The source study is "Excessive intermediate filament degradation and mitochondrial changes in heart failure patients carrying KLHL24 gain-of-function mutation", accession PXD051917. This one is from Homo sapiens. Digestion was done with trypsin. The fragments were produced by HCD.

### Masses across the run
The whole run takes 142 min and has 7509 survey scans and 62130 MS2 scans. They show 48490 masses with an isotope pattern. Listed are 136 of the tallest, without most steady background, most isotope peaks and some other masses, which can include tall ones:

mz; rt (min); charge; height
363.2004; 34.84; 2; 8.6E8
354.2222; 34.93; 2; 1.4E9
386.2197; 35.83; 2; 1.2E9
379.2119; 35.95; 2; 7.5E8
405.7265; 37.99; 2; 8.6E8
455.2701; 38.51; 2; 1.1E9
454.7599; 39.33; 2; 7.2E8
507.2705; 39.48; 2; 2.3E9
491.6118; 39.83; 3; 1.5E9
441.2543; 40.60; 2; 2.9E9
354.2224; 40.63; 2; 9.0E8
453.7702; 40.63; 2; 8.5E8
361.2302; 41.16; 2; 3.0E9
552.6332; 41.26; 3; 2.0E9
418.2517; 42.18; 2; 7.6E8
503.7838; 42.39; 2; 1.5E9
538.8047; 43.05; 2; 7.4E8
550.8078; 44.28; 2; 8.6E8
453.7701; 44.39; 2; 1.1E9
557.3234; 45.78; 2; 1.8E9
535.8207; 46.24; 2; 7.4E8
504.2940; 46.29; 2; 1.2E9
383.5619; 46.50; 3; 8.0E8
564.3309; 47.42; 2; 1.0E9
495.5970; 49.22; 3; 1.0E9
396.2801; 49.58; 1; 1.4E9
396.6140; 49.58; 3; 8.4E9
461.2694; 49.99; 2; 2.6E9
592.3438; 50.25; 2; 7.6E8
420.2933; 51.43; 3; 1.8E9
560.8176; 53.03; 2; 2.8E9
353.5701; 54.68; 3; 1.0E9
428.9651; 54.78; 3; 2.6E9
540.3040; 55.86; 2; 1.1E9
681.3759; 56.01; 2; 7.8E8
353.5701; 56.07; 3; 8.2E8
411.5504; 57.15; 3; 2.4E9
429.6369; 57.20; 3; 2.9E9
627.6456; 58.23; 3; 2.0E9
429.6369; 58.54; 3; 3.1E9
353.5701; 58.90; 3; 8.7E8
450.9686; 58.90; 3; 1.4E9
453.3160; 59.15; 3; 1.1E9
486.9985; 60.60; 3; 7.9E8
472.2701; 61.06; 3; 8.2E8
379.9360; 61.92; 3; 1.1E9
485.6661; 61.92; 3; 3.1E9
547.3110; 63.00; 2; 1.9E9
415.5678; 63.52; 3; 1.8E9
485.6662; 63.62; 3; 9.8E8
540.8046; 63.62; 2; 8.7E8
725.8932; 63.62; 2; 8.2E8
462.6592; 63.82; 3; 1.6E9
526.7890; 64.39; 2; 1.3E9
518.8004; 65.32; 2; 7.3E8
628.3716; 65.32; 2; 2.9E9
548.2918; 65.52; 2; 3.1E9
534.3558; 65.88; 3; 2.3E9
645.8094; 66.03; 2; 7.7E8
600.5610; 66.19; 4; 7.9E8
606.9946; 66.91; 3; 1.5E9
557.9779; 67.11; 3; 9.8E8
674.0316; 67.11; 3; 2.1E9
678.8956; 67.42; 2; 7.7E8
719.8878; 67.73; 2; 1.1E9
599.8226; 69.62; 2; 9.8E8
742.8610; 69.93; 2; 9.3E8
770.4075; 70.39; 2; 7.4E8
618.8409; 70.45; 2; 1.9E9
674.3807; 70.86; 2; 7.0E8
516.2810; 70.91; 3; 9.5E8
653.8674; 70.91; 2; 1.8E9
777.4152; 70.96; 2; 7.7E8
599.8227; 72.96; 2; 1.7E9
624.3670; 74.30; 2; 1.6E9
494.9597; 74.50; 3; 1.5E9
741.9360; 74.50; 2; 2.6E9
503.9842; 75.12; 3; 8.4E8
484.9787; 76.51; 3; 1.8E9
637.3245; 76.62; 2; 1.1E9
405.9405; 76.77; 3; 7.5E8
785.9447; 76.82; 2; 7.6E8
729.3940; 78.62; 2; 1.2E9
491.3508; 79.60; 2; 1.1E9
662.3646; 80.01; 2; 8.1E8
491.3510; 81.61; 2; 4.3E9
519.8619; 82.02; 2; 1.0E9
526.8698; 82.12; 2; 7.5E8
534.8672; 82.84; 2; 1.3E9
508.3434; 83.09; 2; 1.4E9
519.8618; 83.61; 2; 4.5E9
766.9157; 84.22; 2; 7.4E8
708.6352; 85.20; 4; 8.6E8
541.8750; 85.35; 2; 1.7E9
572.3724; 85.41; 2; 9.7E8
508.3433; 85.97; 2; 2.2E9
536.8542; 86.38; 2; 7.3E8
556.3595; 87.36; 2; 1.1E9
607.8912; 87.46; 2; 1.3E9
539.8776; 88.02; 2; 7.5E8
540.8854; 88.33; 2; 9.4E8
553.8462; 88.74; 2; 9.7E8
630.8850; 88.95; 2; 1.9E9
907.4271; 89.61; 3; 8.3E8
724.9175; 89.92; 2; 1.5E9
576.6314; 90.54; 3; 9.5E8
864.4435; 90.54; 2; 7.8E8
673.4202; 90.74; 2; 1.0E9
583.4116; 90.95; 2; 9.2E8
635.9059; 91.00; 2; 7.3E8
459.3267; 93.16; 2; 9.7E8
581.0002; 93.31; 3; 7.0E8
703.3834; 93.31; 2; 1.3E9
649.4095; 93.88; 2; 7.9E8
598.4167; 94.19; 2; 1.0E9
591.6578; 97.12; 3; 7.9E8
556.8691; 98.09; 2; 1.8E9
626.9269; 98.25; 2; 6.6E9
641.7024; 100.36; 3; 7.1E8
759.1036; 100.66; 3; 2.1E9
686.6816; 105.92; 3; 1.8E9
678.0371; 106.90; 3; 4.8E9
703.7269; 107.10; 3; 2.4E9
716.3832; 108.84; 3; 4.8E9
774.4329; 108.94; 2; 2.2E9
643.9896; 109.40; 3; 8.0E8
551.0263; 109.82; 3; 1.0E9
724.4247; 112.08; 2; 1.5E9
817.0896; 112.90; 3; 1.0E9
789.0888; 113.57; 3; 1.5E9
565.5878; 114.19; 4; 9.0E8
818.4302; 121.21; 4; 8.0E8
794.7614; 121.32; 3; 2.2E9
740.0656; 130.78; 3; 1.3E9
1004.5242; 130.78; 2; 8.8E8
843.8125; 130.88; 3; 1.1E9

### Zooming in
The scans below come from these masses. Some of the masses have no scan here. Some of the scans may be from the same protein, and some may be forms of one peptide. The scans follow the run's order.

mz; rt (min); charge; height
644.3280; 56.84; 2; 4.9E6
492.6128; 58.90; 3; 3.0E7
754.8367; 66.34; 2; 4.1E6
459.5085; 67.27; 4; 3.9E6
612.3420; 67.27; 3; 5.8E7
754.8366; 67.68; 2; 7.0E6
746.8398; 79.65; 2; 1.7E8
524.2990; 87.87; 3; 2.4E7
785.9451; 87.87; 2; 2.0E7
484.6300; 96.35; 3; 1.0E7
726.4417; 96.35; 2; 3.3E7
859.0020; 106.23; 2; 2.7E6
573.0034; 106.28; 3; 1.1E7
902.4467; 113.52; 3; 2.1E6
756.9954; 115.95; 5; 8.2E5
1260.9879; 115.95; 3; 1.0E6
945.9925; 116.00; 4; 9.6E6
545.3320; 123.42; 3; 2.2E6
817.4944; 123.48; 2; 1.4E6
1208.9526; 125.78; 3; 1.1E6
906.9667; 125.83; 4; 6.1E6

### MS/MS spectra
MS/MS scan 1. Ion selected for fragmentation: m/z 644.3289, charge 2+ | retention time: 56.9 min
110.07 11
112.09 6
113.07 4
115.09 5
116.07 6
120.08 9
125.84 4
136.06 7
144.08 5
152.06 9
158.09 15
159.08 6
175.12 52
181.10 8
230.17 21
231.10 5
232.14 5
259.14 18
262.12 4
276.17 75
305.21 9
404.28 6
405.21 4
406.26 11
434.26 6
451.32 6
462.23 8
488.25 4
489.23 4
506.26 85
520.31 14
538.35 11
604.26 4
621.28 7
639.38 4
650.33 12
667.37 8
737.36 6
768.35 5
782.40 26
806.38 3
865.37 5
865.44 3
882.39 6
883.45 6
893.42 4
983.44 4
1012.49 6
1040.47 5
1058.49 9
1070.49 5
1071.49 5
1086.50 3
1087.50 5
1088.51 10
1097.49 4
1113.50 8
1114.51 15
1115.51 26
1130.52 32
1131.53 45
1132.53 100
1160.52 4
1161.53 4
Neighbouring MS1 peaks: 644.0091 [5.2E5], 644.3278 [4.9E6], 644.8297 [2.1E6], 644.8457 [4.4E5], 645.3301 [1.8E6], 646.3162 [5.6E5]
Assignments: 175.12 -> y(1)+ +R | 276.17 -> y(2)+ +T | 405.21 -> y(3)+ +E | 506.26 -> y(4)+ +T | 621.28 -> y(5)+ +D | 768.35 -> y(6)+ +F | 882.39 -> y(7)+ +N | 406.26 -> b(1)+ +[TMTpro]-T | 520.31 -> b(2)+ +N | 667.37 -> b(3)+ +F | 782.40 -> b(4)+ +D | 883.45 -> b(5)+ +T | 1012.49 -> b(6)+ +E | 158.09 -> y(1)-NH3+ | 259.14 -> y(2)-NH3+ | 488.25 -> y(4)-H2O+ | 489.23 -> y(4)-NH3+ | 604.26 -> y(5)-NH3+ | 865.37 -> y(7)-NH3+ | 865.44 -> b(5)-H2O+ | 639.38 -> a(3)+ | 231.10 -> internal-TE | 262.12 -> internal-NF | 112.09 -> imm(R-NH3) | 120.08 -> imm(F) | 305.21 -> whole tag
Interpretation: [TMTpro]-TNFDTETR
Posterior probability: 0.99
Source protein: Centrosomal protein of 97 kDa (CEP97, Q8IW35)

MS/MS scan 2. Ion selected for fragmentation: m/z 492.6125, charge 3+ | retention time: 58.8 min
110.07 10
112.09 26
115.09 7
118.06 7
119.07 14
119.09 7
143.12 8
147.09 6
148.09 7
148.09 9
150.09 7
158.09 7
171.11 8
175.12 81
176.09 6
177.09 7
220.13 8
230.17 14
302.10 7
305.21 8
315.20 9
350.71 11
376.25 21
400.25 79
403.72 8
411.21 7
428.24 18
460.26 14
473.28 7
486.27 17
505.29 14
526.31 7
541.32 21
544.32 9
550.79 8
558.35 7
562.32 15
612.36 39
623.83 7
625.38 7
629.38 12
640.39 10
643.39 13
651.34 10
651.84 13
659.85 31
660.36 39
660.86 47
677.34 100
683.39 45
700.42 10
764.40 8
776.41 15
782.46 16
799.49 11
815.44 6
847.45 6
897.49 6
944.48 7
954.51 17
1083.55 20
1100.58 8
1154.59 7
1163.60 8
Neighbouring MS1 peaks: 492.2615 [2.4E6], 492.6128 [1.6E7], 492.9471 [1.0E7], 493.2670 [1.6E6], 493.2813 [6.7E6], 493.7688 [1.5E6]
Assignments: 175.12 -> y(1)+ +R | 558.35 -> y(4)+ +LNR | 629.38 -> y(5)+ +A | 315.20 -> y(5)++ | 700.42 -> y(6)+ +A | 350.71 -> y(6)++ | 799.49 -> y(7)+ +V | 400.25 -> y(7)++ | 486.27 -> y(9)++ +GD | 1100.58 -> y(10)+ +E | 550.79 -> y(10)++ | 376.25 -> b(1)+ +[TMTpro]-A | 505.29 -> b(2)+ +E | 562.32 -> b(3)+ +G | 677.34 -> b(4)+ +D | 776.41 -> b(5)+ +V | 847.45 -> b(6)+ +A | 158.09 -> y(1)-NH3+ | 428.24 -> y(3)-NH3+ | 541.32 -> y(4)-NH3+ | 612.36 -> y(5)-NH3+ | 683.39 -> y(6)-NH3+ | 782.46 -> y(7)-NH3+ | 897.49 -> y(8)-NH3+ | 954.51 -> y(9)-NH3+ | 1083.55 -> y(10)-NH3+ | 143.12 -> internal-VA-CO | 171.11 -> internal-VA | 302.10 -> internal-EGD | 112.09 -> imm(R-NH3) | 305.21 -> whole tag
Interpretation: [TMTpro]-AEGDVAALNRR
Posterior probability: 0.99
Source protein: Tropomyosin alpha-4 chain (TPM4, P67936)

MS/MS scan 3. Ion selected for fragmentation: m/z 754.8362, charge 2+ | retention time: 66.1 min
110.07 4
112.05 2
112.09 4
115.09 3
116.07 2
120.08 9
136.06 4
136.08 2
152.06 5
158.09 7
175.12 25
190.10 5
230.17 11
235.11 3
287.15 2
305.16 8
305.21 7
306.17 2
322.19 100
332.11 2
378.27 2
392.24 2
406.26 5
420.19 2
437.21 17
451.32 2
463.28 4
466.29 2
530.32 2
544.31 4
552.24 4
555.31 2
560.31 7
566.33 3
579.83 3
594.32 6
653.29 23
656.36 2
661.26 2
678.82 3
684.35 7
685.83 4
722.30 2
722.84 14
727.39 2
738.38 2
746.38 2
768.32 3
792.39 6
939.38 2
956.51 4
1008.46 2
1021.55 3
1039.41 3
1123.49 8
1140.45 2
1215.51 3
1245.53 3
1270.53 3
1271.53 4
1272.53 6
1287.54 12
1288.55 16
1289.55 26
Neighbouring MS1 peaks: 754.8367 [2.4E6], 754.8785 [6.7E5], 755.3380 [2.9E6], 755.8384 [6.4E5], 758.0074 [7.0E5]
Assignments: 175.12 -> y(1)+ +R | 322.19 -> y(2)+ +F | 437.21 -> y(3)+ +D | 552.24 -> y(4)+ +D | 653.29 -> y(5)+ +T | 768.32 -> y(6)+ +D | 406.26 -> b(1)+ +[TMTpro]-T | 463.28 -> b(2)+ +G | 594.32 -> b(3)+ +M | 158.09 -> y(1)-NH3+ | 305.16 -> y(2)-NH3+ | 420.19 -> y(3)-NH3+ | 1039.41 -> y(9)-CH4SO+ | 792.39 -> b(5)-CH4SO+ | 1008.46 -> b(7)-CH4SO+ | 1123.49 -> b(8)-CH4SO+ | 378.27 -> a(1)+ | 566.33 -> a(3)+ | 722.84 -> p-CH4SO++ | 332.11 -> internal-DTD | 112.09 -> imm(R-NH3) | 120.08 -> imm(F) | 305.21 -> whole tag
Interpretation: [TMTpro]-TGMM[Oxidation]DTDDFR
Posterior probability: 0.95
Source protein: Isoform 2 of Alpha-actinin-1 (ACTN1, P12814-2) (or a close relative)

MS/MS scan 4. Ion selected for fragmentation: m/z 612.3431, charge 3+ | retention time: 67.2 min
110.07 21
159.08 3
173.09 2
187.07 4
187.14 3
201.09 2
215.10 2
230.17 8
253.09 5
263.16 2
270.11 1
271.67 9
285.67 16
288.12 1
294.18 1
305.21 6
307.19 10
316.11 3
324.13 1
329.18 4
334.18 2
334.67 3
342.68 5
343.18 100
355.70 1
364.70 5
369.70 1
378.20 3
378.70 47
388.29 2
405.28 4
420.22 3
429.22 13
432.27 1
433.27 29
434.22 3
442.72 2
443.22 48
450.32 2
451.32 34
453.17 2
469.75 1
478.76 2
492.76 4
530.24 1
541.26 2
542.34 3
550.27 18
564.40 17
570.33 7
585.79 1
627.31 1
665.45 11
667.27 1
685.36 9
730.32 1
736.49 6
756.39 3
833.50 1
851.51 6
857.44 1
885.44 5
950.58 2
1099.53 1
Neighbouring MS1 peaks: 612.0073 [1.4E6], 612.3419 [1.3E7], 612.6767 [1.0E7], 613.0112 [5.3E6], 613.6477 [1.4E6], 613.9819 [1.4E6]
Assignments: 451.32 -> y(1)+ +K[TMTpro] | 564.40 -> y(2)+ +L | 665.45 -> y(3)+ +T | 736.49 -> y(4)+ +A | 851.51 -> y(5)+ +D | 950.58 -> y(6)+ +V | 433.27 -> b(1)+ +[TMTpro]-Q | 570.33 -> b(2)+ +H | 285.67 -> b(2)++ | 685.36 -> b(3)+ +D | 343.18 -> b(3)++ | 756.39 -> b(4)+ +A | 378.70 -> b(4)++ | 885.44 -> b(5)+ +E | 443.22 -> b(5)++ | 492.76 -> b(6)++ +V | 1099.53 -> b(7)+ +D | 550.27 -> b(7)++ | 585.79 -> b(8)++ +A | 833.50 -> y(5)-H2O+ | 334.18 -> b(3)-H2O++ | 334.67 -> b(3)-NH3++ | 369.70 -> b(4)-H2O++ | 434.22 -> b(5)-H2O++ | 541.26 -> b(7)-H2O++ | 627.31 -> b(9)-H2O++ | 405.28 -> a(1)+ | 542.34 -> a(2)+ | 857.44 -> a(5)+ | 159.08 -> internal-DA-CO | 173.09 -> internal-AT | 187.07 -> internal-DA | 201.09 -> internal-AE | 215.10 -> internal-VD | 253.09 -> internal-HD | 270.11 -> internal-DAT-H2O | 288.12 -> internal-DAT | 316.11 -> internal-DAE | 324.13 -> internal-HDA | 453.17 -> internal-HDAE | 110.07 -> imm(H) | 305.21 -> whole tag
Interpretation: [TMTpro]-QHDAEVDATLK[TMTpro]
Posterior probability: 0.99
Source protein: Collagen alpha-1(II) chain (COL2A1, P02458)

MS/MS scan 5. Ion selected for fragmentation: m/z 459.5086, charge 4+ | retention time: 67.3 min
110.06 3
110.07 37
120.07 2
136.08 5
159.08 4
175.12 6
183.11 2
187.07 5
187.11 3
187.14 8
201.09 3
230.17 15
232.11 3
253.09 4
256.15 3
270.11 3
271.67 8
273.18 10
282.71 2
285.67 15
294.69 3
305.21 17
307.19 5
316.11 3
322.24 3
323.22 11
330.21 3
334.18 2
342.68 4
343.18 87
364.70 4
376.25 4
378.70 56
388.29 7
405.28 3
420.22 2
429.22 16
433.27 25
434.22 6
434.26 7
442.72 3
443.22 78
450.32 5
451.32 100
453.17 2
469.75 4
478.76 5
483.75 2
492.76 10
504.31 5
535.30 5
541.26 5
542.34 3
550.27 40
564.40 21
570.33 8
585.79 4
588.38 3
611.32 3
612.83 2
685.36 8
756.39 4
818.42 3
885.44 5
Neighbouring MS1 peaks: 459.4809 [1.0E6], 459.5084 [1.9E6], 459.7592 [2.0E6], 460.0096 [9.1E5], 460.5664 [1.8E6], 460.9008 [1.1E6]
Same neutral mass as scan 4, in a different charge state and at about the same time. Shared peaks include scan 4's b(4)++, b(5)+, b(5)++, b(6)++, b(7)++, b(8)++, y(1)+ and y(2)+.
Assignments: 451.32 -> y(1)+ +K[TMTpro] | 564.40 -> y(2)+ +L | 282.71 -> y(2)++ | 433.27 -> b(1)+ +[TMTpro]-Q | 570.33 -> b(2)+ +H | 285.67 -> b(2)++ | 685.36 -> b(3)+ +D | 343.18 -> b(3)++ | 756.39 -> b(4)+ +A | 378.70 -> b(4)++ | 885.44 -> b(5)+ +E | 443.22 -> b(5)++ | 492.76 -> b(6)++ +V | 550.27 -> b(7)++ +D | 585.79 -> b(8)++ +A | 334.18 -> b(3)-H2O++ | 434.22 -> b(5)-H2O++ | 483.75 -> b(6)-H2O++ | 541.26 -> b(7)-H2O++ | 405.28 -> a(1)+ | 542.34 -> a(2)+ | 159.08 -> internal-DA-CO | 187.07 -> internal-DA | 201.09 -> internal-AE | 253.09 -> internal-HD | 316.11 -> internal-DAE | 453.17 -> internal-HDAE | 110.07 -> imm(H) | 305.21 -> whole tag
Interpretation: [TMTpro]-QHDAEVDATLK[TMTpro]
Posterior probability: 0.99
Source protein: Collagen alpha-1(II) chain (COL2A1, P02458)

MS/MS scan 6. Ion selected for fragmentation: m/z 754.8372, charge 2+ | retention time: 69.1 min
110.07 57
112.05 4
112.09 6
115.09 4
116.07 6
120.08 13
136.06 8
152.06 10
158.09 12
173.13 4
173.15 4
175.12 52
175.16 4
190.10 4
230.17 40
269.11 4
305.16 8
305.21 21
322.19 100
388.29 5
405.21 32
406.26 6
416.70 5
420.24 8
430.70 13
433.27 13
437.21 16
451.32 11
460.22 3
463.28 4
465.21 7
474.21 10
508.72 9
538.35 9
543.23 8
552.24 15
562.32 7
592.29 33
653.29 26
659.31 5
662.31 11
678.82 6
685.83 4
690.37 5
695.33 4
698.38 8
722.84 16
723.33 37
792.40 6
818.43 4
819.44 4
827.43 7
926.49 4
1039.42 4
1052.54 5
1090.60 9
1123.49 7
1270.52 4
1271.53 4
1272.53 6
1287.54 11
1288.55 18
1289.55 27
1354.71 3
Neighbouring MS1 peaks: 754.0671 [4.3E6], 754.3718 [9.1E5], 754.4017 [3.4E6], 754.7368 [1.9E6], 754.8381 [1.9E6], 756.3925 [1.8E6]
The same precursor as scan 3, but 3 min later. A modification may sit on another residue here, which would move the fragments between the two sites. The peaks in common include scan 3's b(1)+, b(2)+, y(1)+, y(2)+, y(3)+, y(4)+ and y(5)+.
Assignments: 175.12 -> y(1)+ +R | 322.19 -> y(2)+ +F | 437.21 -> y(3)+ +D | 552.24 -> y(4)+ +D | 653.29 -> y(5)+ +T | 406.26 -> b(1)+ +[TMTpro]-T | 463.28 -> b(2)+ +G | 158.09 -> y(1)-NH3+ | 305.16 -> y(2)-NH3+ | 1039.42 -> y(9)-CH4SO+ | 1123.49 -> b(8)-CH4SO+ | 722.84 -> p-CH4SO++ | 112.09 -> imm(R-NH3) | 120.08 -> imm(F) | 305.21 -> whole tag
Interpretation: [TMTpro]-TGM[Oxidation]MDTDDFR
Posterior probability: 0.70
Next best: [TMTpro]-TGMM[Oxidation]DTDDFR, 0.30
The fragments leave the site open.
Source protein: Isoform 2 of Alpha-actinin-1 (ACTN1, P12814-2) (or a close relative)
Apparently also in the isolation window: [TMTpro]-QEQQAFK[TMTpro]EAADTER, 3+, precursor 753.73. Ions: 405.21 -> y(3)+ | 562.32 -> b(2)+ | 662.31 -> y(6)+ | 690.37 -> b(3)+ | 818.43 -> b(4)+

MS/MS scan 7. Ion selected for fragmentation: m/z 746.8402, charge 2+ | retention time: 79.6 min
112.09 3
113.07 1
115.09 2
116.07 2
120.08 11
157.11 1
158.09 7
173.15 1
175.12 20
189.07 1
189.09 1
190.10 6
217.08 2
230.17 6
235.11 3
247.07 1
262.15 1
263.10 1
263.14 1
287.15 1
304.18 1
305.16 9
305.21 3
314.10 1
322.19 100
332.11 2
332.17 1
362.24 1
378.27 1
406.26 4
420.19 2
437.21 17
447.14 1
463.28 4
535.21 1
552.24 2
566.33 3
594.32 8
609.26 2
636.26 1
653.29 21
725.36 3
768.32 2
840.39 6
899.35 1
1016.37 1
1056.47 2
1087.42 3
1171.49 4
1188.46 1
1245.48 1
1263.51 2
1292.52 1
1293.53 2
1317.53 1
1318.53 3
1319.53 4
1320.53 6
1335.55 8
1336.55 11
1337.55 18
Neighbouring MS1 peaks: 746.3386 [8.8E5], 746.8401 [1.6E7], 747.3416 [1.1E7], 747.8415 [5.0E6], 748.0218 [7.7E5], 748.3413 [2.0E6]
Against scan 3, the neutral mass is about 15.99 Da lighter. Shared peaks include that scan's b(2)+, b(3)+, y(1)+, y(2)+, y(3)+, y(4)+, y(5)+ and y(6)+.
Assignments: 175.12 -> y(1)+ +R | 322.19 -> y(2)+ +F | 437.21 -> y(3)+ +D | 552.24 -> y(4)+ +D | 653.29 -> y(5)+ +T | 768.32 -> y(6)+ +D | 899.35 -> y(7)+ +M | 1087.42 -> y(9)+ +GM | 406.26 -> b(1)+ +[TMTpro]-T | 463.28 -> b(2)+ +G | 594.32 -> b(3)+ +M | 725.36 -> b(4)+ +M | 840.39 -> b(5)+ +D | 1056.47 -> b(7)+ +TD | 1171.49 -> b(8)+ +D | 157.11 -> y(1)-H2O+ | 158.09 -> y(1)-NH3+ | 304.18 -> y(2)-H2O+ | 305.16 -> y(2)-NH3+ | 420.19 -> y(3)-NH3+ | 535.21 -> y(4)-NH3+ | 636.26 -> y(5)-NH3+ | 378.27 -> a(1)+ | 566.33 -> a(3)+ | 189.07 -> internal-GM | 189.09 -> internal-DT-CO | 217.08 -> internal-DT | 235.11 -> internal-DF-CO | 247.07 -> internal-MD | 263.10 -> internal-DF | 314.10 -> internal-DTD-H2O | 332.11 -> internal-DTD | 447.14 -> internal-DTDD | 112.09 -> imm(R-NH3) | 120.08 -> imm(F) | 305.21 -> whole tag
Interpretation: [TMTpro]-TGMMDTDDFR
Posterior probability: 0.99
Source protein: Isoform 2 of Alpha-actinin-1 (ACTN1, P12814-2) (or a close relative)

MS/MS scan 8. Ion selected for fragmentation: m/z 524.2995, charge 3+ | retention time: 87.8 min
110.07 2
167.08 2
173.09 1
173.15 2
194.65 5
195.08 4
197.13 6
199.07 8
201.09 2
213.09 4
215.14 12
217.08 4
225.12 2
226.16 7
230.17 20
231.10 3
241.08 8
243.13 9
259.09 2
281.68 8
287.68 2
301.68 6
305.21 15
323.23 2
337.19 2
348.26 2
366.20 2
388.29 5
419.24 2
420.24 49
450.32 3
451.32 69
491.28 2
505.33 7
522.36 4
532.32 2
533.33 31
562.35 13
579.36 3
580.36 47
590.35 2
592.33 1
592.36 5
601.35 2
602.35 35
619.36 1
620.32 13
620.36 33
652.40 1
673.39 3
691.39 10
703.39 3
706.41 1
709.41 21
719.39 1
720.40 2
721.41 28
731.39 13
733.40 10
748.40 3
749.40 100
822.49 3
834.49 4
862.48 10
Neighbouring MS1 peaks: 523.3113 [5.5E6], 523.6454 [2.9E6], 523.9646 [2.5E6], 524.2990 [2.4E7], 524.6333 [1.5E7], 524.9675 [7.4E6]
Assignments: 451.32 -> y(1)+ +K[TMTpro] | 226.16 -> y(1)++ | 580.36 -> y(2)+ +E | 709.41 -> y(3)+ +E | 822.49 -> y(4)+ +L | 420.24 -> b(1)+ +[TMTpro]-D | 533.33 -> b(2)+ +L | 620.36 -> b(3)+ +S | 749.40 -> b(4)+ +E | 862.48 -> b(5)+ +L | 562.35 -> y(2)-H2O+ | 281.68 -> y(2)-H2O++ | 691.39 -> y(3)-H2O+ | 602.35 -> b(3)-H2O+ | 731.39 -> b(4)-H2O+ | 505.33 -> a(2)+ | 592.36 -> a(3)+ | 721.41 -> a(4)+ | 834.49 -> a(5)+ | 199.07 -> internal-SE-H2O | 215.14 -> internal-EL-CO | 217.08 -> internal-SE | 225.12 -> internal-EL-H2O | 231.10 -> internal-EE-CO | 241.08 -> internal-EE-H2O | 243.13 -> internal-EL | 259.09 -> internal-EE | 305.21 -> whole tag
Interpretation: [TMTpro]-DLSELEEK[TMTpro]
Posterior probability: 0.99
Source protein: Leucine carboxyl methyltransferase 1 (LCMT1, Q9UIC8)

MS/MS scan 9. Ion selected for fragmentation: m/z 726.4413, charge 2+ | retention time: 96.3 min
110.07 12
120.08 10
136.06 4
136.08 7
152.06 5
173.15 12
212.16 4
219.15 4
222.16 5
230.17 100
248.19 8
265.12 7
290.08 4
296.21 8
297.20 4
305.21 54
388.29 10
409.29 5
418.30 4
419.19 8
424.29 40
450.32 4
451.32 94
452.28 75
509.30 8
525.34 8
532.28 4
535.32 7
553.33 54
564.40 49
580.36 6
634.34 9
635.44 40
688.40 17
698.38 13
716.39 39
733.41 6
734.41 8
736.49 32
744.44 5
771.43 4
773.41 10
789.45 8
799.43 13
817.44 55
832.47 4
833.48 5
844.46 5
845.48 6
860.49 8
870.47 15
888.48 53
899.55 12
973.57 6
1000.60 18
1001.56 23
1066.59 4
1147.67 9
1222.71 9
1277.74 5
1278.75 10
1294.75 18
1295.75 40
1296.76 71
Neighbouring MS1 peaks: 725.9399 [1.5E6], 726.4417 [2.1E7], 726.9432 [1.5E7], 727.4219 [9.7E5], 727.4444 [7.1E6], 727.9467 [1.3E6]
Assignments: 451.32 -> y(1)+ +K[TMTpro] | 564.40 -> y(2)+ +L | 635.44 -> y(3)+ +A | 736.49 -> y(4)+ +T | 899.55 -> y(5)+ +Y | 1000.60 -> y(6)+ +T | 452.28 -> b(1)+ +[TMTpro]-F | 553.33 -> b(2)+ +T | 716.39 -> b(3)+ +Y | 817.44 -> b(4)+ +T | 888.48 -> b(5)+ +A | 1001.56 -> b(6)+ +L | 535.32 -> b(2)-H2O+ | 698.38 -> b(3)-H2O+ | 799.43 -> b(4)-H2O+ | 870.47 -> b(5)-H2O+ | 424.29 -> a(1)+ | 525.34 -> a(2)+ | 688.40 -> a(3)+ | 789.45 -> a(4)+ | 860.49 -> a(5)+ | 973.57 -> a(6)+ | 265.12 -> internal-TY | 120.08 -> imm(F) | 136.08 -> imm(Y) | 305.21 -> whole tag
Interpretation: [TMTpro]-FTYTALK[TMTpro]
Posterior probability: 0.99
Source protein: Collagen alpha-1(II) chain (COL2A1, P02458)

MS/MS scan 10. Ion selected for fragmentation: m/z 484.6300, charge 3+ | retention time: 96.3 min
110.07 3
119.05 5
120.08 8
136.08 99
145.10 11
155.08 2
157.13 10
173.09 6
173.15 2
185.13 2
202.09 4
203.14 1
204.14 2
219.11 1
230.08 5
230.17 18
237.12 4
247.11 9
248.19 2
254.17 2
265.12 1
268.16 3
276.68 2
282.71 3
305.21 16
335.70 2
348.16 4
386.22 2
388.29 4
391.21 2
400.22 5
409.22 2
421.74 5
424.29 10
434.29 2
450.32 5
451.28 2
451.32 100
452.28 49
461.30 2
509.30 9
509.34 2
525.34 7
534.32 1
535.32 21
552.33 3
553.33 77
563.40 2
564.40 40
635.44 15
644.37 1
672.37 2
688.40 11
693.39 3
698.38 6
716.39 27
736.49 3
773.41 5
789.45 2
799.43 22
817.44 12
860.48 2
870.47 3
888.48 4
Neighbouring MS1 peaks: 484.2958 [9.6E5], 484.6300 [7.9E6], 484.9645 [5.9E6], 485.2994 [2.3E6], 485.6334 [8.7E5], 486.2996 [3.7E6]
The same neutral mass as scan 9, in a different charge state and at about the same time. Shared peaks include scan 9's b(2)+, b(3)+, b(4)+, b(5)+, y(1)+, y(2)+, y(3)+ and y(4)+.
Assignments: 451.32 -> y(1)+ +K[TMTpro] | 564.40 -> y(2)+ +L | 282.71 -> y(2)++ | 635.44 -> y(3)+ +A | 736.49 -> y(4)+ +T | 452.28 -> b(1)+ +[TMTpro]-F | 553.33 -> b(2)+ +T | 716.39 -> b(3)+ +Y | 817.44 -> b(4)+ +T | 888.48 -> b(5)+ +A | 434.29 -> y(1)-NH3+ | 535.32 -> b(2)-H2O+ | 698.38 -> b(3)-H2O+ | 799.43 -> b(4)-H2O+ | 870.47 -> b(5)-H2O+ | 424.29 -> a(1)+ | 525.34 -> a(2)+ | 688.40 -> a(3)+ | 789.45 -> a(4)+ | 860.48 -> a(5)+ | 145.10 -> internal-TA-CO | 155.08 -> internal-TA-H2O | 157.13 -> internal-AL-CO | 173.09 -> internal-TA | 185.13 -> internal-AL | 237.12 -> internal-TY-CO | 247.11 -> internal-TY-H2O | 265.12 -> internal-TY | 120.08 -> imm(F) | 136.08 -> imm(Y) | 305.21 -> whole tag
Interpretation: [TMTpro]-FTYTALK[TMTpro]
Posterior probability: 0.99
Source protein: Collagen alpha-1(II) chain (COL2A1, P02458)

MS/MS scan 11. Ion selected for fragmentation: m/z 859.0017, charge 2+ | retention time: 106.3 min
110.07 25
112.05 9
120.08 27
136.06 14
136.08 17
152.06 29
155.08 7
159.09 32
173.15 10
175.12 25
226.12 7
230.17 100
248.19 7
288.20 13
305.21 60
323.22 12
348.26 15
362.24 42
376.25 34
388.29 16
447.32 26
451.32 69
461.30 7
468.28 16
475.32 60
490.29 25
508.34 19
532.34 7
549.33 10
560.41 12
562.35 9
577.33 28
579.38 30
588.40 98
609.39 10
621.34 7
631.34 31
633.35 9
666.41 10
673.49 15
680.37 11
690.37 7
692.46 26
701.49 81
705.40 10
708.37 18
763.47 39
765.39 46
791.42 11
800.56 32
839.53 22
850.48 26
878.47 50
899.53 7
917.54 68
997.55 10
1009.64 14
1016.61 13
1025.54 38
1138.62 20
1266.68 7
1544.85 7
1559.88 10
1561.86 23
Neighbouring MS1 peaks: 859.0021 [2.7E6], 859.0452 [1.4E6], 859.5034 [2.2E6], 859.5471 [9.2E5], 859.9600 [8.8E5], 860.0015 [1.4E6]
Assignments: 451.32 -> y(1)+ +K[TMTpro] | 579.38 -> y(2)+ +Q | 692.46 -> y(3)+ +L | 839.53 -> y(4)+ +F | 1009.64 -> y(6)+ +GL | 376.25 -> b(1)+ +[TMTpro]-A | 490.29 -> b(2)+ +N | 577.33 -> b(3)+ +S | 708.37 -> b(4)+ +M | 765.39 -> b(5)+ +G | 878.47 -> b(6)+ +L | 1025.54 -> b(7)+ +F | 1138.62 -> b(8)+ +L | 1266.68 -> b(9)+ +Q | 562.35 -> y(2)-NH3+ | 348.26 -> a(1)+ | 549.33 -> a(3)+ | 680.37 -> a(4)+ | 850.48 -> a(6)+ | 997.55 -> a(7)+ | 120.08 -> imm(F) | 305.21 -> whole tag
Interpretation: [TMTpro]-ANSMGLFLQK[TMTpro]
Posterior probability: 0.99
Source protein: Squalene synthase (FDFT1, P37268)
Apparently also in the isolation window: [TMTpro]-GILLVGPPGTGK[TMTpro], 2+, precursor 859.05. Ions: 475.32 -> b(2)+ | 508.34 -> y(2)+ | 588.40 -> b(3)+ | 609.39 -> y(3)+ | 666.41 -> y(4)+ | 701.49 -> b(4)+ | 763.47 -> y(5)+ | 800.56 -> b(5)+ | 917.54 -> y(7)+ | 1016.61 -> y(8)+

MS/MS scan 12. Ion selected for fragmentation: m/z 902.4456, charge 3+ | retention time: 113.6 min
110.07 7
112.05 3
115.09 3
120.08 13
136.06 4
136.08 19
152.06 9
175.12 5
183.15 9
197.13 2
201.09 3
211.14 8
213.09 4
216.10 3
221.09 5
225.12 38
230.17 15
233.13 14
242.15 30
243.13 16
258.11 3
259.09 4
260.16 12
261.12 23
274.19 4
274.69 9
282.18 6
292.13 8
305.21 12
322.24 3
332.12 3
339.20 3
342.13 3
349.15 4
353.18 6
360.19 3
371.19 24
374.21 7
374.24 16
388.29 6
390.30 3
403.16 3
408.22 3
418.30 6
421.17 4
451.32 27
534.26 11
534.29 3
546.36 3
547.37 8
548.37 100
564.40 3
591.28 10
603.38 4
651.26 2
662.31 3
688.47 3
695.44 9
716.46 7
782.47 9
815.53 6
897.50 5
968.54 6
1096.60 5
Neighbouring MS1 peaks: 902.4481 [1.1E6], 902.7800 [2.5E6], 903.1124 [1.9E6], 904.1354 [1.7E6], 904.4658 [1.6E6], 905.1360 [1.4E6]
Assignments: 451.32 -> y(1)+ +K[TMTpro] | 548.37 -> y(2)+ +P | 274.69 -> y(2)++ | 695.44 -> y(3)+ +F | 782.47 -> y(4)+ +S | 897.50 -> y(5)+ +D | 968.54 -> y(6)+ +A | 1096.60 -> y(8)+ +GA | 243.13 -> b(2)+ +[Acetyl]-SL | 371.19 -> b(3)+ +Q | 534.26 -> b(4)+ +Y | 591.28 -> b(5)+ +G | 662.31 -> b(6)+ +A | 225.12 -> b(2)-H2O+ | 353.18 -> b(3)-H2O+ | 183.15 -> internal-PL-CO | 201.09 -> internal-AE | 211.14 -> internal-PL | 216.10 -> internal-AGS | 221.09 -> internal-YG | 242.15 -> internal-LQ | 258.11 -> internal-GAE | 259.09 -> internal-EE | 282.18 -> internal-PLA | 292.13 -> internal-QY | 339.20 -> internal-PLAG | 349.15 -> internal-QYG | 421.17 -> internal-YGAE | 120.08 -> imm(F) | 136.08 -> imm(Y) | 305.21 -> whole tag
Interpretation: [Acetyl]-SLQYGAEETPLAGSYGAADSFPK[TMTpro]
Posterior probability: 0.99
Source protein: Ras-related GTP-binding protein C (RRAGC, Q9HB90)

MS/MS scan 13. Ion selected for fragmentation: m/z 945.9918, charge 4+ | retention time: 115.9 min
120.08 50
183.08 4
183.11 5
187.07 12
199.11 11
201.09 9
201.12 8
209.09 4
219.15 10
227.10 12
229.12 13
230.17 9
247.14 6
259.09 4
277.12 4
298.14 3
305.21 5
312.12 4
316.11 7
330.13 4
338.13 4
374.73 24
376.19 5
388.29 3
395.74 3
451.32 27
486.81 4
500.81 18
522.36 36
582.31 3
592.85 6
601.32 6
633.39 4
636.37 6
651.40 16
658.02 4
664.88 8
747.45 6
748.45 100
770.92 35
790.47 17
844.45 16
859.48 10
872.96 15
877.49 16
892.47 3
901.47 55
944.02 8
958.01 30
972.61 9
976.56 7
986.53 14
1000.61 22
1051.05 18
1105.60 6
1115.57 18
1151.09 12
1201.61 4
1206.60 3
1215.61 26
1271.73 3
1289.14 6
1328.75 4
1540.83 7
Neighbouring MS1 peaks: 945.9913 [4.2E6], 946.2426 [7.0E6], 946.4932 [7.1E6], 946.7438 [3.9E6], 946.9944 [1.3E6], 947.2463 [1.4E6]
Assignments: 451.32 -> y(1)+ +K[TMTpro] | 522.36 -> y(2)+ +A | 651.40 -> y(3)+ +E | 748.45 -> y(4)+ +P | 374.73 -> y(4)++ | 877.49 -> y(5)+ +E | 976.56 -> y(6)+ +V | 1105.60 -> y(7)+ +E | 790.47 -> b(4)+ | 395.74 -> b(4)++ | 1000.61 -> b(6)+ +PL | 500.81 -> b(6)++ | 592.85 -> b(8)++ +PS | 1271.73 -> b(9)+ +S | 636.37 -> b(9)++ | 1328.75 -> b(10)+ +G | 664.88 -> b(10)++ | 1540.83 -> b(12)+ +PD | 770.92 -> b(12)++ | 844.45 -> b(13)++ +F | 872.96 -> b(14)++ +G | 901.47 -> b(15)++ +G | 958.01 -> b(16)++ +L | 986.53 -> b(17)++ +G | 1051.05 -> b(18)++ +E | 1115.57 -> b(19)++ +E | 1151.09 -> b(20)++ +A | 1215.61 -> b(21)++ +E | 1289.14 -> b(22)++ +F | 633.39 -> y(3)-H2O+ | 859.48 -> y(5)-H2O+ | 892.47 -> b(15)-H2O++ | 1206.60 -> b(21)-H2O++ | 972.61 -> a(6)+ | 183.08 -> internal-EA-H2O | 183.11 -> internal-SL-H2O | 187.07 -> internal-GE | 199.11 -> internal-EP-CO | 201.09 -> internal-EA | 201.12 -> internal-SL | 209.09 -> internal-EP-H2O | 219.15 -> internal-FV-CO | 227.10 -> internal-EP | 229.12 -> internal-VE | 247.14 -> internal-FV | 259.09 -> internal-EE | 277.12 -> internal-EF | 298.14 -> internal-PEA | 312.12 -> internal-EEA-H2O | 316.11 -> internal-GEE | 330.13 -> internal-EEA | 376.19 -> internal-EFV | 120.08 -> imm(F) | 305.21 -> whole tag
Interpretation: [TMTpro]-RSLEPLPSSGPDFGGLGEEAEFVEVEPEAK[TMTpro]
Posterior probability: 0.99
Source protein: Sorting and assembly machinery component 50 homolog (SAMM50, Q9Y512)

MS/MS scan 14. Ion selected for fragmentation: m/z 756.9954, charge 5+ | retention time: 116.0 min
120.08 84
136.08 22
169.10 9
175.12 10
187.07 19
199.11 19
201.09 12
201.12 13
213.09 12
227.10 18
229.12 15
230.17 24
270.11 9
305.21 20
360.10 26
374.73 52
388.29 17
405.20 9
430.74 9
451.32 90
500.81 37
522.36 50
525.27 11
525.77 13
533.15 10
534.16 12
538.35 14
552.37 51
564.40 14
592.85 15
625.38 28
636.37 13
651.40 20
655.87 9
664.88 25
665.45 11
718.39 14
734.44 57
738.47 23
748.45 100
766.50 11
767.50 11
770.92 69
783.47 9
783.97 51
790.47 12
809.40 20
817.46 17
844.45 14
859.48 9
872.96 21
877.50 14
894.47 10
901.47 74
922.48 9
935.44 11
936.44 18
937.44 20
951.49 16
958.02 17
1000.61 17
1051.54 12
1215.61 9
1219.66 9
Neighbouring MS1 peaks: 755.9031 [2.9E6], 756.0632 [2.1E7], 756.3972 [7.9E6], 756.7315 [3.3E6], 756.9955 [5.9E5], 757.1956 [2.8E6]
The same neutral mass as scan 13, in a different charge state and at about the same time. The peaks in common include scan 13's b(16)++, b(21)++, y(1)+, y(2)+, y(3)+, y(4)+, y(4)++ and y(5)+.
Assignments: 451.32 -> y(1)+ +K[TMTpro] | 522.36 -> y(2)+ +A | 651.40 -> y(3)+ +E | 748.45 -> y(4)+ +P | 374.73 -> y(4)++ | 877.50 -> y(5)+ +E | 790.47 -> b(4)+ | 1000.61 -> b(6)+ +PL | 500.81 -> b(6)++ | 592.85 -> b(8)++ +PS | 636.37 -> b(9)++ +S | 664.88 -> b(10)++ +G | 770.92 -> b(12)++ +PD | 844.45 -> b(13)++ +F | 872.96 -> b(14)++ +G | 901.47 -> b(15)++ +G | 958.02 -> b(16)++ +L | 1215.61 -> b(21)++ | 859.48 -> y(5)-H2O+ | 655.87 -> b(10)-H2O++ | 187.07 -> internal-GE | 199.11 -> internal-EP-CO | 201.09 -> internal-EA | 201.12 -> internal-SL | 213.09 -> internal-PD | 227.10 -> internal-EP | 229.12 -> internal-VE | 270.11 -> internal-GPD | 120.08 -> imm(F) | 305.21 -> whole tag
Interpretation: [TMTpro]-RSLEPLPSSGPDFGGLGEEAEFVEVEPEAK[TMTpro]
Posterior probability: 0.99
Source protein: Sorting and assembly machinery component 50 homolog (SAMM50, Q9Y512)

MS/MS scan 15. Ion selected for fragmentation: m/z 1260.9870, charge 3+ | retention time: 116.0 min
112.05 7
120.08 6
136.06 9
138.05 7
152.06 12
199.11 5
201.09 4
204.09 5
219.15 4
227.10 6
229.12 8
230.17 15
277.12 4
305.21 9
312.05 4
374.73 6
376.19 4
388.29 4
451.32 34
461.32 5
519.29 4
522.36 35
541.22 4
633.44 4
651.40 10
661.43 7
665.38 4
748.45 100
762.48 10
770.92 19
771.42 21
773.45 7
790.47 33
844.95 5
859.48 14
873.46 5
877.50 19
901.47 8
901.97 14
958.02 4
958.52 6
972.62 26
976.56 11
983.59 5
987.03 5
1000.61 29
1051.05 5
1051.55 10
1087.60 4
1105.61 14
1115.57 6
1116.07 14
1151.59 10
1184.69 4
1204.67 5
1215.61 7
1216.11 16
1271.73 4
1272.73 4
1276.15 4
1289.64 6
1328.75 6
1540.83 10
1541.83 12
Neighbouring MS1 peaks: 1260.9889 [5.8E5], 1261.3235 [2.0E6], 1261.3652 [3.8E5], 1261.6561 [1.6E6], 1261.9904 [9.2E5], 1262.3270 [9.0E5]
Same neutral mass as scan 13, at another charge and at about the same time. Recurring here: that scan's y(1)+, y(2)+, y(3)+, y(4)+, y(4)++, y(5)+, y(6)+ and y(7)+.
Assignments: 451.32 -> y(1)+ +K[TMTpro] | 522.36 -> y(2)+ +A | 651.40 -> y(3)+ +E | 748.45 -> y(4)+ +P | 374.73 -> y(4)++ | 877.50 -> y(5)+ +E | 976.56 -> y(6)+ +V | 1105.61 -> y(7)+ +E | 1204.67 -> y(8)+ +V | 461.32 -> b(1)+ +[TMTpro]-R | 661.43 -> b(3)+ +SL | 790.47 -> b(4)+ +E | 1000.61 -> b(6)+ +PL | 1184.69 -> b(8)+ +PS | 1271.73 -> b(9)+ +S | 1328.75 -> b(10)+ +G | 1540.83 -> b(12)+ +PD | 770.92 -> b(12)++ | 901.47 -> b(15)++ +FGG | 958.02 -> b(16)++ +L | 1051.05 -> b(18)++ +GE | 1115.57 -> b(19)++ +E | 1215.61 -> b(21)++ +AE | 859.48 -> y(5)-H2O+ | 1087.60 -> y(7)-H2O+ | 773.45 -> b(4)-NH3+ | 983.59 -> b(6)-NH3+ | 633.44 -> a(3)+ | 762.48 -> a(4)+ | 972.62 -> a(6)+ | 199.11 -> internal-EP-CO | 201.09 -> internal-EA | 227.10 -> internal-EP | 229.12 -> internal-VE | 277.12 -> internal-EF | 376.19 -> internal-EFV | 541.22 -> internal-PSSGPD | 120.08 -> imm(F) | 305.21 -> whole tag | 771.42 -> b(12)++ M+1 | 901.97 -> b(15)++ M+1 | 958.52 -> b(16)++ M+1 | 1051.55 -> b(18)++ M+1 | 1116.07 -> b(19)++ M+1 | 1216.11 -> b(21)++ M+1 | 1272.73 -> b(9)+ M+1 | 1541.83 -> b(12)+ M+1
Interpretation: [TMTpro]-RSLEPLPSSGPDFGGLGEEAEFVEVEPEAK[TMTpro]
Posterior probability: 0.99
Source protein: Sorting and assembly machinery component 50 homolog (SAMM50, Q9Y512)

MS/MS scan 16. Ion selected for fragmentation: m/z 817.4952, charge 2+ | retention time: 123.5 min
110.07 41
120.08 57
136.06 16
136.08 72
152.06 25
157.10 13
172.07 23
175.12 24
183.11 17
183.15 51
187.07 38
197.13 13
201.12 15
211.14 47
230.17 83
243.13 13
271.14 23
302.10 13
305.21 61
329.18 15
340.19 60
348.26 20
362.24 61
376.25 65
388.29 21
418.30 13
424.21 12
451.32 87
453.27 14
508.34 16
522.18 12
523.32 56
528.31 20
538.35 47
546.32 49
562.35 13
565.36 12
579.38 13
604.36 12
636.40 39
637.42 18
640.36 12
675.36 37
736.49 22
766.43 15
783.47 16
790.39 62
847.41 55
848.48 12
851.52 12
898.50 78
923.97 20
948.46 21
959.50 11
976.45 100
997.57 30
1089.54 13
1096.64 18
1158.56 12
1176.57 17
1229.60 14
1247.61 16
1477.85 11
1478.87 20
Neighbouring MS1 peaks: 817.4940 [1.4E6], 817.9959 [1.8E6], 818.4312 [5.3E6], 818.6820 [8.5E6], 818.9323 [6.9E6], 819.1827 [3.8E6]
Assignments: 451.32 -> y(1)+ +K[TMTpro] | 538.35 -> y(2)+ +S | 637.42 -> y(3)+ +V | 736.49 -> y(4)+ +V | 851.52 -> y(5)+ +D | 376.25 -> b(1)+ +[TMTpro]-A | 523.32 -> b(2)+ +F | 636.40 -> b(3)+ +L | 783.47 -> b(4)+ +F | 898.50 -> b(5)+ +D | 997.57 -> b(6)+ +V | 1096.64 -> b(7)+ +V | 348.26 -> a(1)+ | 120.08 -> imm(F) | 305.21 -> whole tag
Interpretation: [TMTpro]-AFLFDVVSK[TMTpro]
Posterior probability: 0.99
Source protein: Ras-related GTP-binding protein C (RRAGC, Q9HB90) (or a close relative)

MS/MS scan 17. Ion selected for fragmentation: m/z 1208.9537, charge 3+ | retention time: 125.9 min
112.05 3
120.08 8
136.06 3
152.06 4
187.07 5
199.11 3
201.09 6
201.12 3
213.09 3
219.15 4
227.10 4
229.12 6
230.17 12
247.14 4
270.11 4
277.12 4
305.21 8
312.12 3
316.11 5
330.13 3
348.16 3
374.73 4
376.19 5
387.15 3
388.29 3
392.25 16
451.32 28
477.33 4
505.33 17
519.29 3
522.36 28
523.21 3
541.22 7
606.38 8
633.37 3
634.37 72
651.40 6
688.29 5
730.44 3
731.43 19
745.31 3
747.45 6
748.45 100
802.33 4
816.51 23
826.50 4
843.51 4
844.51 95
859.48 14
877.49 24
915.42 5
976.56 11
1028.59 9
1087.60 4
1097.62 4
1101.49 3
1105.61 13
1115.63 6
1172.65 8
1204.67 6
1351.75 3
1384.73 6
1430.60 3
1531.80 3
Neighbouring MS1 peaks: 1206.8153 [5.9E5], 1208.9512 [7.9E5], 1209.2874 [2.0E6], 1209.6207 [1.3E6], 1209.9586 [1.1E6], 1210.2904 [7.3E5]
Against scan 13, the neutral mass is about 156.10 Da lighter. Recurring here: scan 13's y(1)+, y(2)+, y(3)+, y(4)+, y(4)++, y(5)+, y(6)+ and y(7)+. Moved by the same mass: scan 13's b(4)+ to 634.37 (b(3)+ here), b(6)+ to 844.51 (b(5)+ here), b(9)+ to 1115.63 (b(8)+ here), b(10)+ to 1172.65 (b(9)+ here), b(12)+ to 1384.73 (b(11)+ here).
Assignments: 451.32 -> y(1)+ +K[TMTpro] | 522.36 -> y(2)+ +A | 651.40 -> y(3)+ +E | 748.45 -> y(4)+ +P | 374.73 -> y(4)++ | 877.49 -> y(5)+ +E | 976.56 -> y(6)+ +V | 1105.61 -> y(7)+ +E | 1204.67 -> y(8)+ +V | 1351.75 -> y(9)+ +F | 392.25 -> b(1)+ +[TMTpro]-S | 505.33 -> b(2)+ +L | 634.37 -> b(3)+ +E | 731.43 -> b(4)+ +P | 844.51 -> b(5)+ +L | 1028.59 -> b(7)+ +PS | 1115.63 -> b(8)+ +S | 1172.65 -> b(9)+ +G | 1384.73 -> b(11)+ +PD | 1531.80 -> b(12)+ +F | 730.44 -> y(4)-H2O+ | 859.48 -> y(5)-H2O+ | 1087.60 -> y(7)-H2O+ | 826.50 -> b(5)-H2O+ | 1097.62 -> b(8)-H2O+ | 477.33 -> a(2)+ | 606.38 -> a(3)+ | 816.51 -> a(5)+ | 187.07 -> internal-GE | 199.11 -> internal-EP-CO | 201.09 -> internal-EA | 201.12 -> internal-VE-CO | 213.09 -> internal-PD | 219.15 -> internal-FV-CO | 227.10 -> internal-EP | 229.12 -> internal-VE | 247.14 -> internal-FV | 270.11 -> internal-GPD | 277.12 -> internal-EF | 312.12 -> internal-EEA-H2O | 316.11 -> internal-GEE | 330.13 -> internal-EEA | 348.16 -> internal-AEF | 376.19 -> internal-EFV | 387.15 -> internal-GEEA | 541.22 -> internal-PSSGPD | 120.08 -> imm(F) | 305.21 -> whole tag
Interpretation: [TMTpro]-SLEPLPSSGPDFGGLGEEAEFVEVEPEAK[TMTpro]
Posterior probability: 0.99
Source protein: Sorting and assembly machinery component 50 homolog (SAMM50, Q9Y512)

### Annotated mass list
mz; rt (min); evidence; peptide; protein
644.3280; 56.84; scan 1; [TMTpro]-TNFDTETR; CEP97
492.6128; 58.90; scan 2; [TMTpro]-AEGDVAALNRR; TPM4
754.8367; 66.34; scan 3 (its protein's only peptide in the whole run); [TMTpro]-TGMM[Oxidation]DTDDFR; ACTN1 (or a close relative) (rests on one peptide)
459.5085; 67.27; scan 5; [TMTpro]-QHDAEVDATLK[TMTpro]; COL2A1
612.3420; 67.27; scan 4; [TMTpro]-QHDAEVDATLK[TMTpro]; COL2A1
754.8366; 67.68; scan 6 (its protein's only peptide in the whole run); [TMTpro]-TGM[Oxidation]MDTDDFR (site uncertain); ACTN1 (or a close relative) (rests on one peptide)
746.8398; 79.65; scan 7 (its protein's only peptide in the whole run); [TMTpro]-TGMMDTDDFR; ACTN1 (or a close relative) (rests on one peptide)
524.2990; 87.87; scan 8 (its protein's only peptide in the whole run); [TMTpro]-DLSELEEK[TMTpro]; LCMT1 (rests on one peptide)
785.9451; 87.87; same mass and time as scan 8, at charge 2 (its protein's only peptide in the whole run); [TMTpro]-DLSELEEK[TMTpro]; LCMT1 (rests on one peptide)
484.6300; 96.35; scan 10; [TMTpro]-FTYTALK[TMTpro]; COL2A1
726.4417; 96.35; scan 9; [TMTpro]-FTYTALK[TMTpro]; COL2A1
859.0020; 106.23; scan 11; [TMTpro]-ANSMGLFLQK[TMTpro]; FDFT1
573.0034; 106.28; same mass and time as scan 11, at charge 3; [TMTpro]-ANSMGLFLQK[TMTpro]; FDFT1
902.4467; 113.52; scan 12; [Acetyl]-SLQYGAEETPLAGSYGAADSFPK[TMTpro]; RRAGC
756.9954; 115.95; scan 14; [TMTpro]-RSLEPLPSSGPDFGGLGEEAEFVEVEPEAK[TMTpro]; SAMM50
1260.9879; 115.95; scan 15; [TMTpro]-RSLEPLPSSGPDFGGLGEEAEFVEVEPEAK[TMTpro]; SAMM50
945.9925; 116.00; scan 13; [TMTpro]-RSLEPLPSSGPDFGGLGEEAEFVEVEPEAK[TMTpro]; SAMM50
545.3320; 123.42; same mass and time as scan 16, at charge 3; [TMTpro]-AFLFDVVSK[TMTpro]; RRAGC (or a close relative)
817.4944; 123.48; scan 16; [TMTpro]-AFLFDVVSK[TMTpro]; RRAGC (or a close relative)
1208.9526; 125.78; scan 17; [TMTpro]-SLEPLPSSGPDFGGLGEEAEFVEVEPEAK[TMTpro]; SAMM50
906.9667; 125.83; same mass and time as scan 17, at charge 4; [TMTpro]-SLEPLPSSGPDFGGLGEEAEFVEVEPEAK[TMTpro]; SAMM50

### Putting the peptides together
- Scans 4, 5, 9 and 10: 2 peptides of Collagen alpha-1(II) chain (COL2A1, P02458). These scans cover residues 1250-1260 and 1429-1435 of its 1487 residues.
- Scans 12 and 16: 2 peptides of Ras-related GTP-binding protein C (RRAGC, Q9HB90). These scans cover residues 2-24 and 259-267 of its 399 residues. 1 of the peptides could also come from a close relative.
- Scans 13, 14, 15 and 17: 2 peptides of Sorting and assembly machinery component 50 homolog (SAMM50, Q9Y512). These scans cover residues 7-36 of its 469 residues.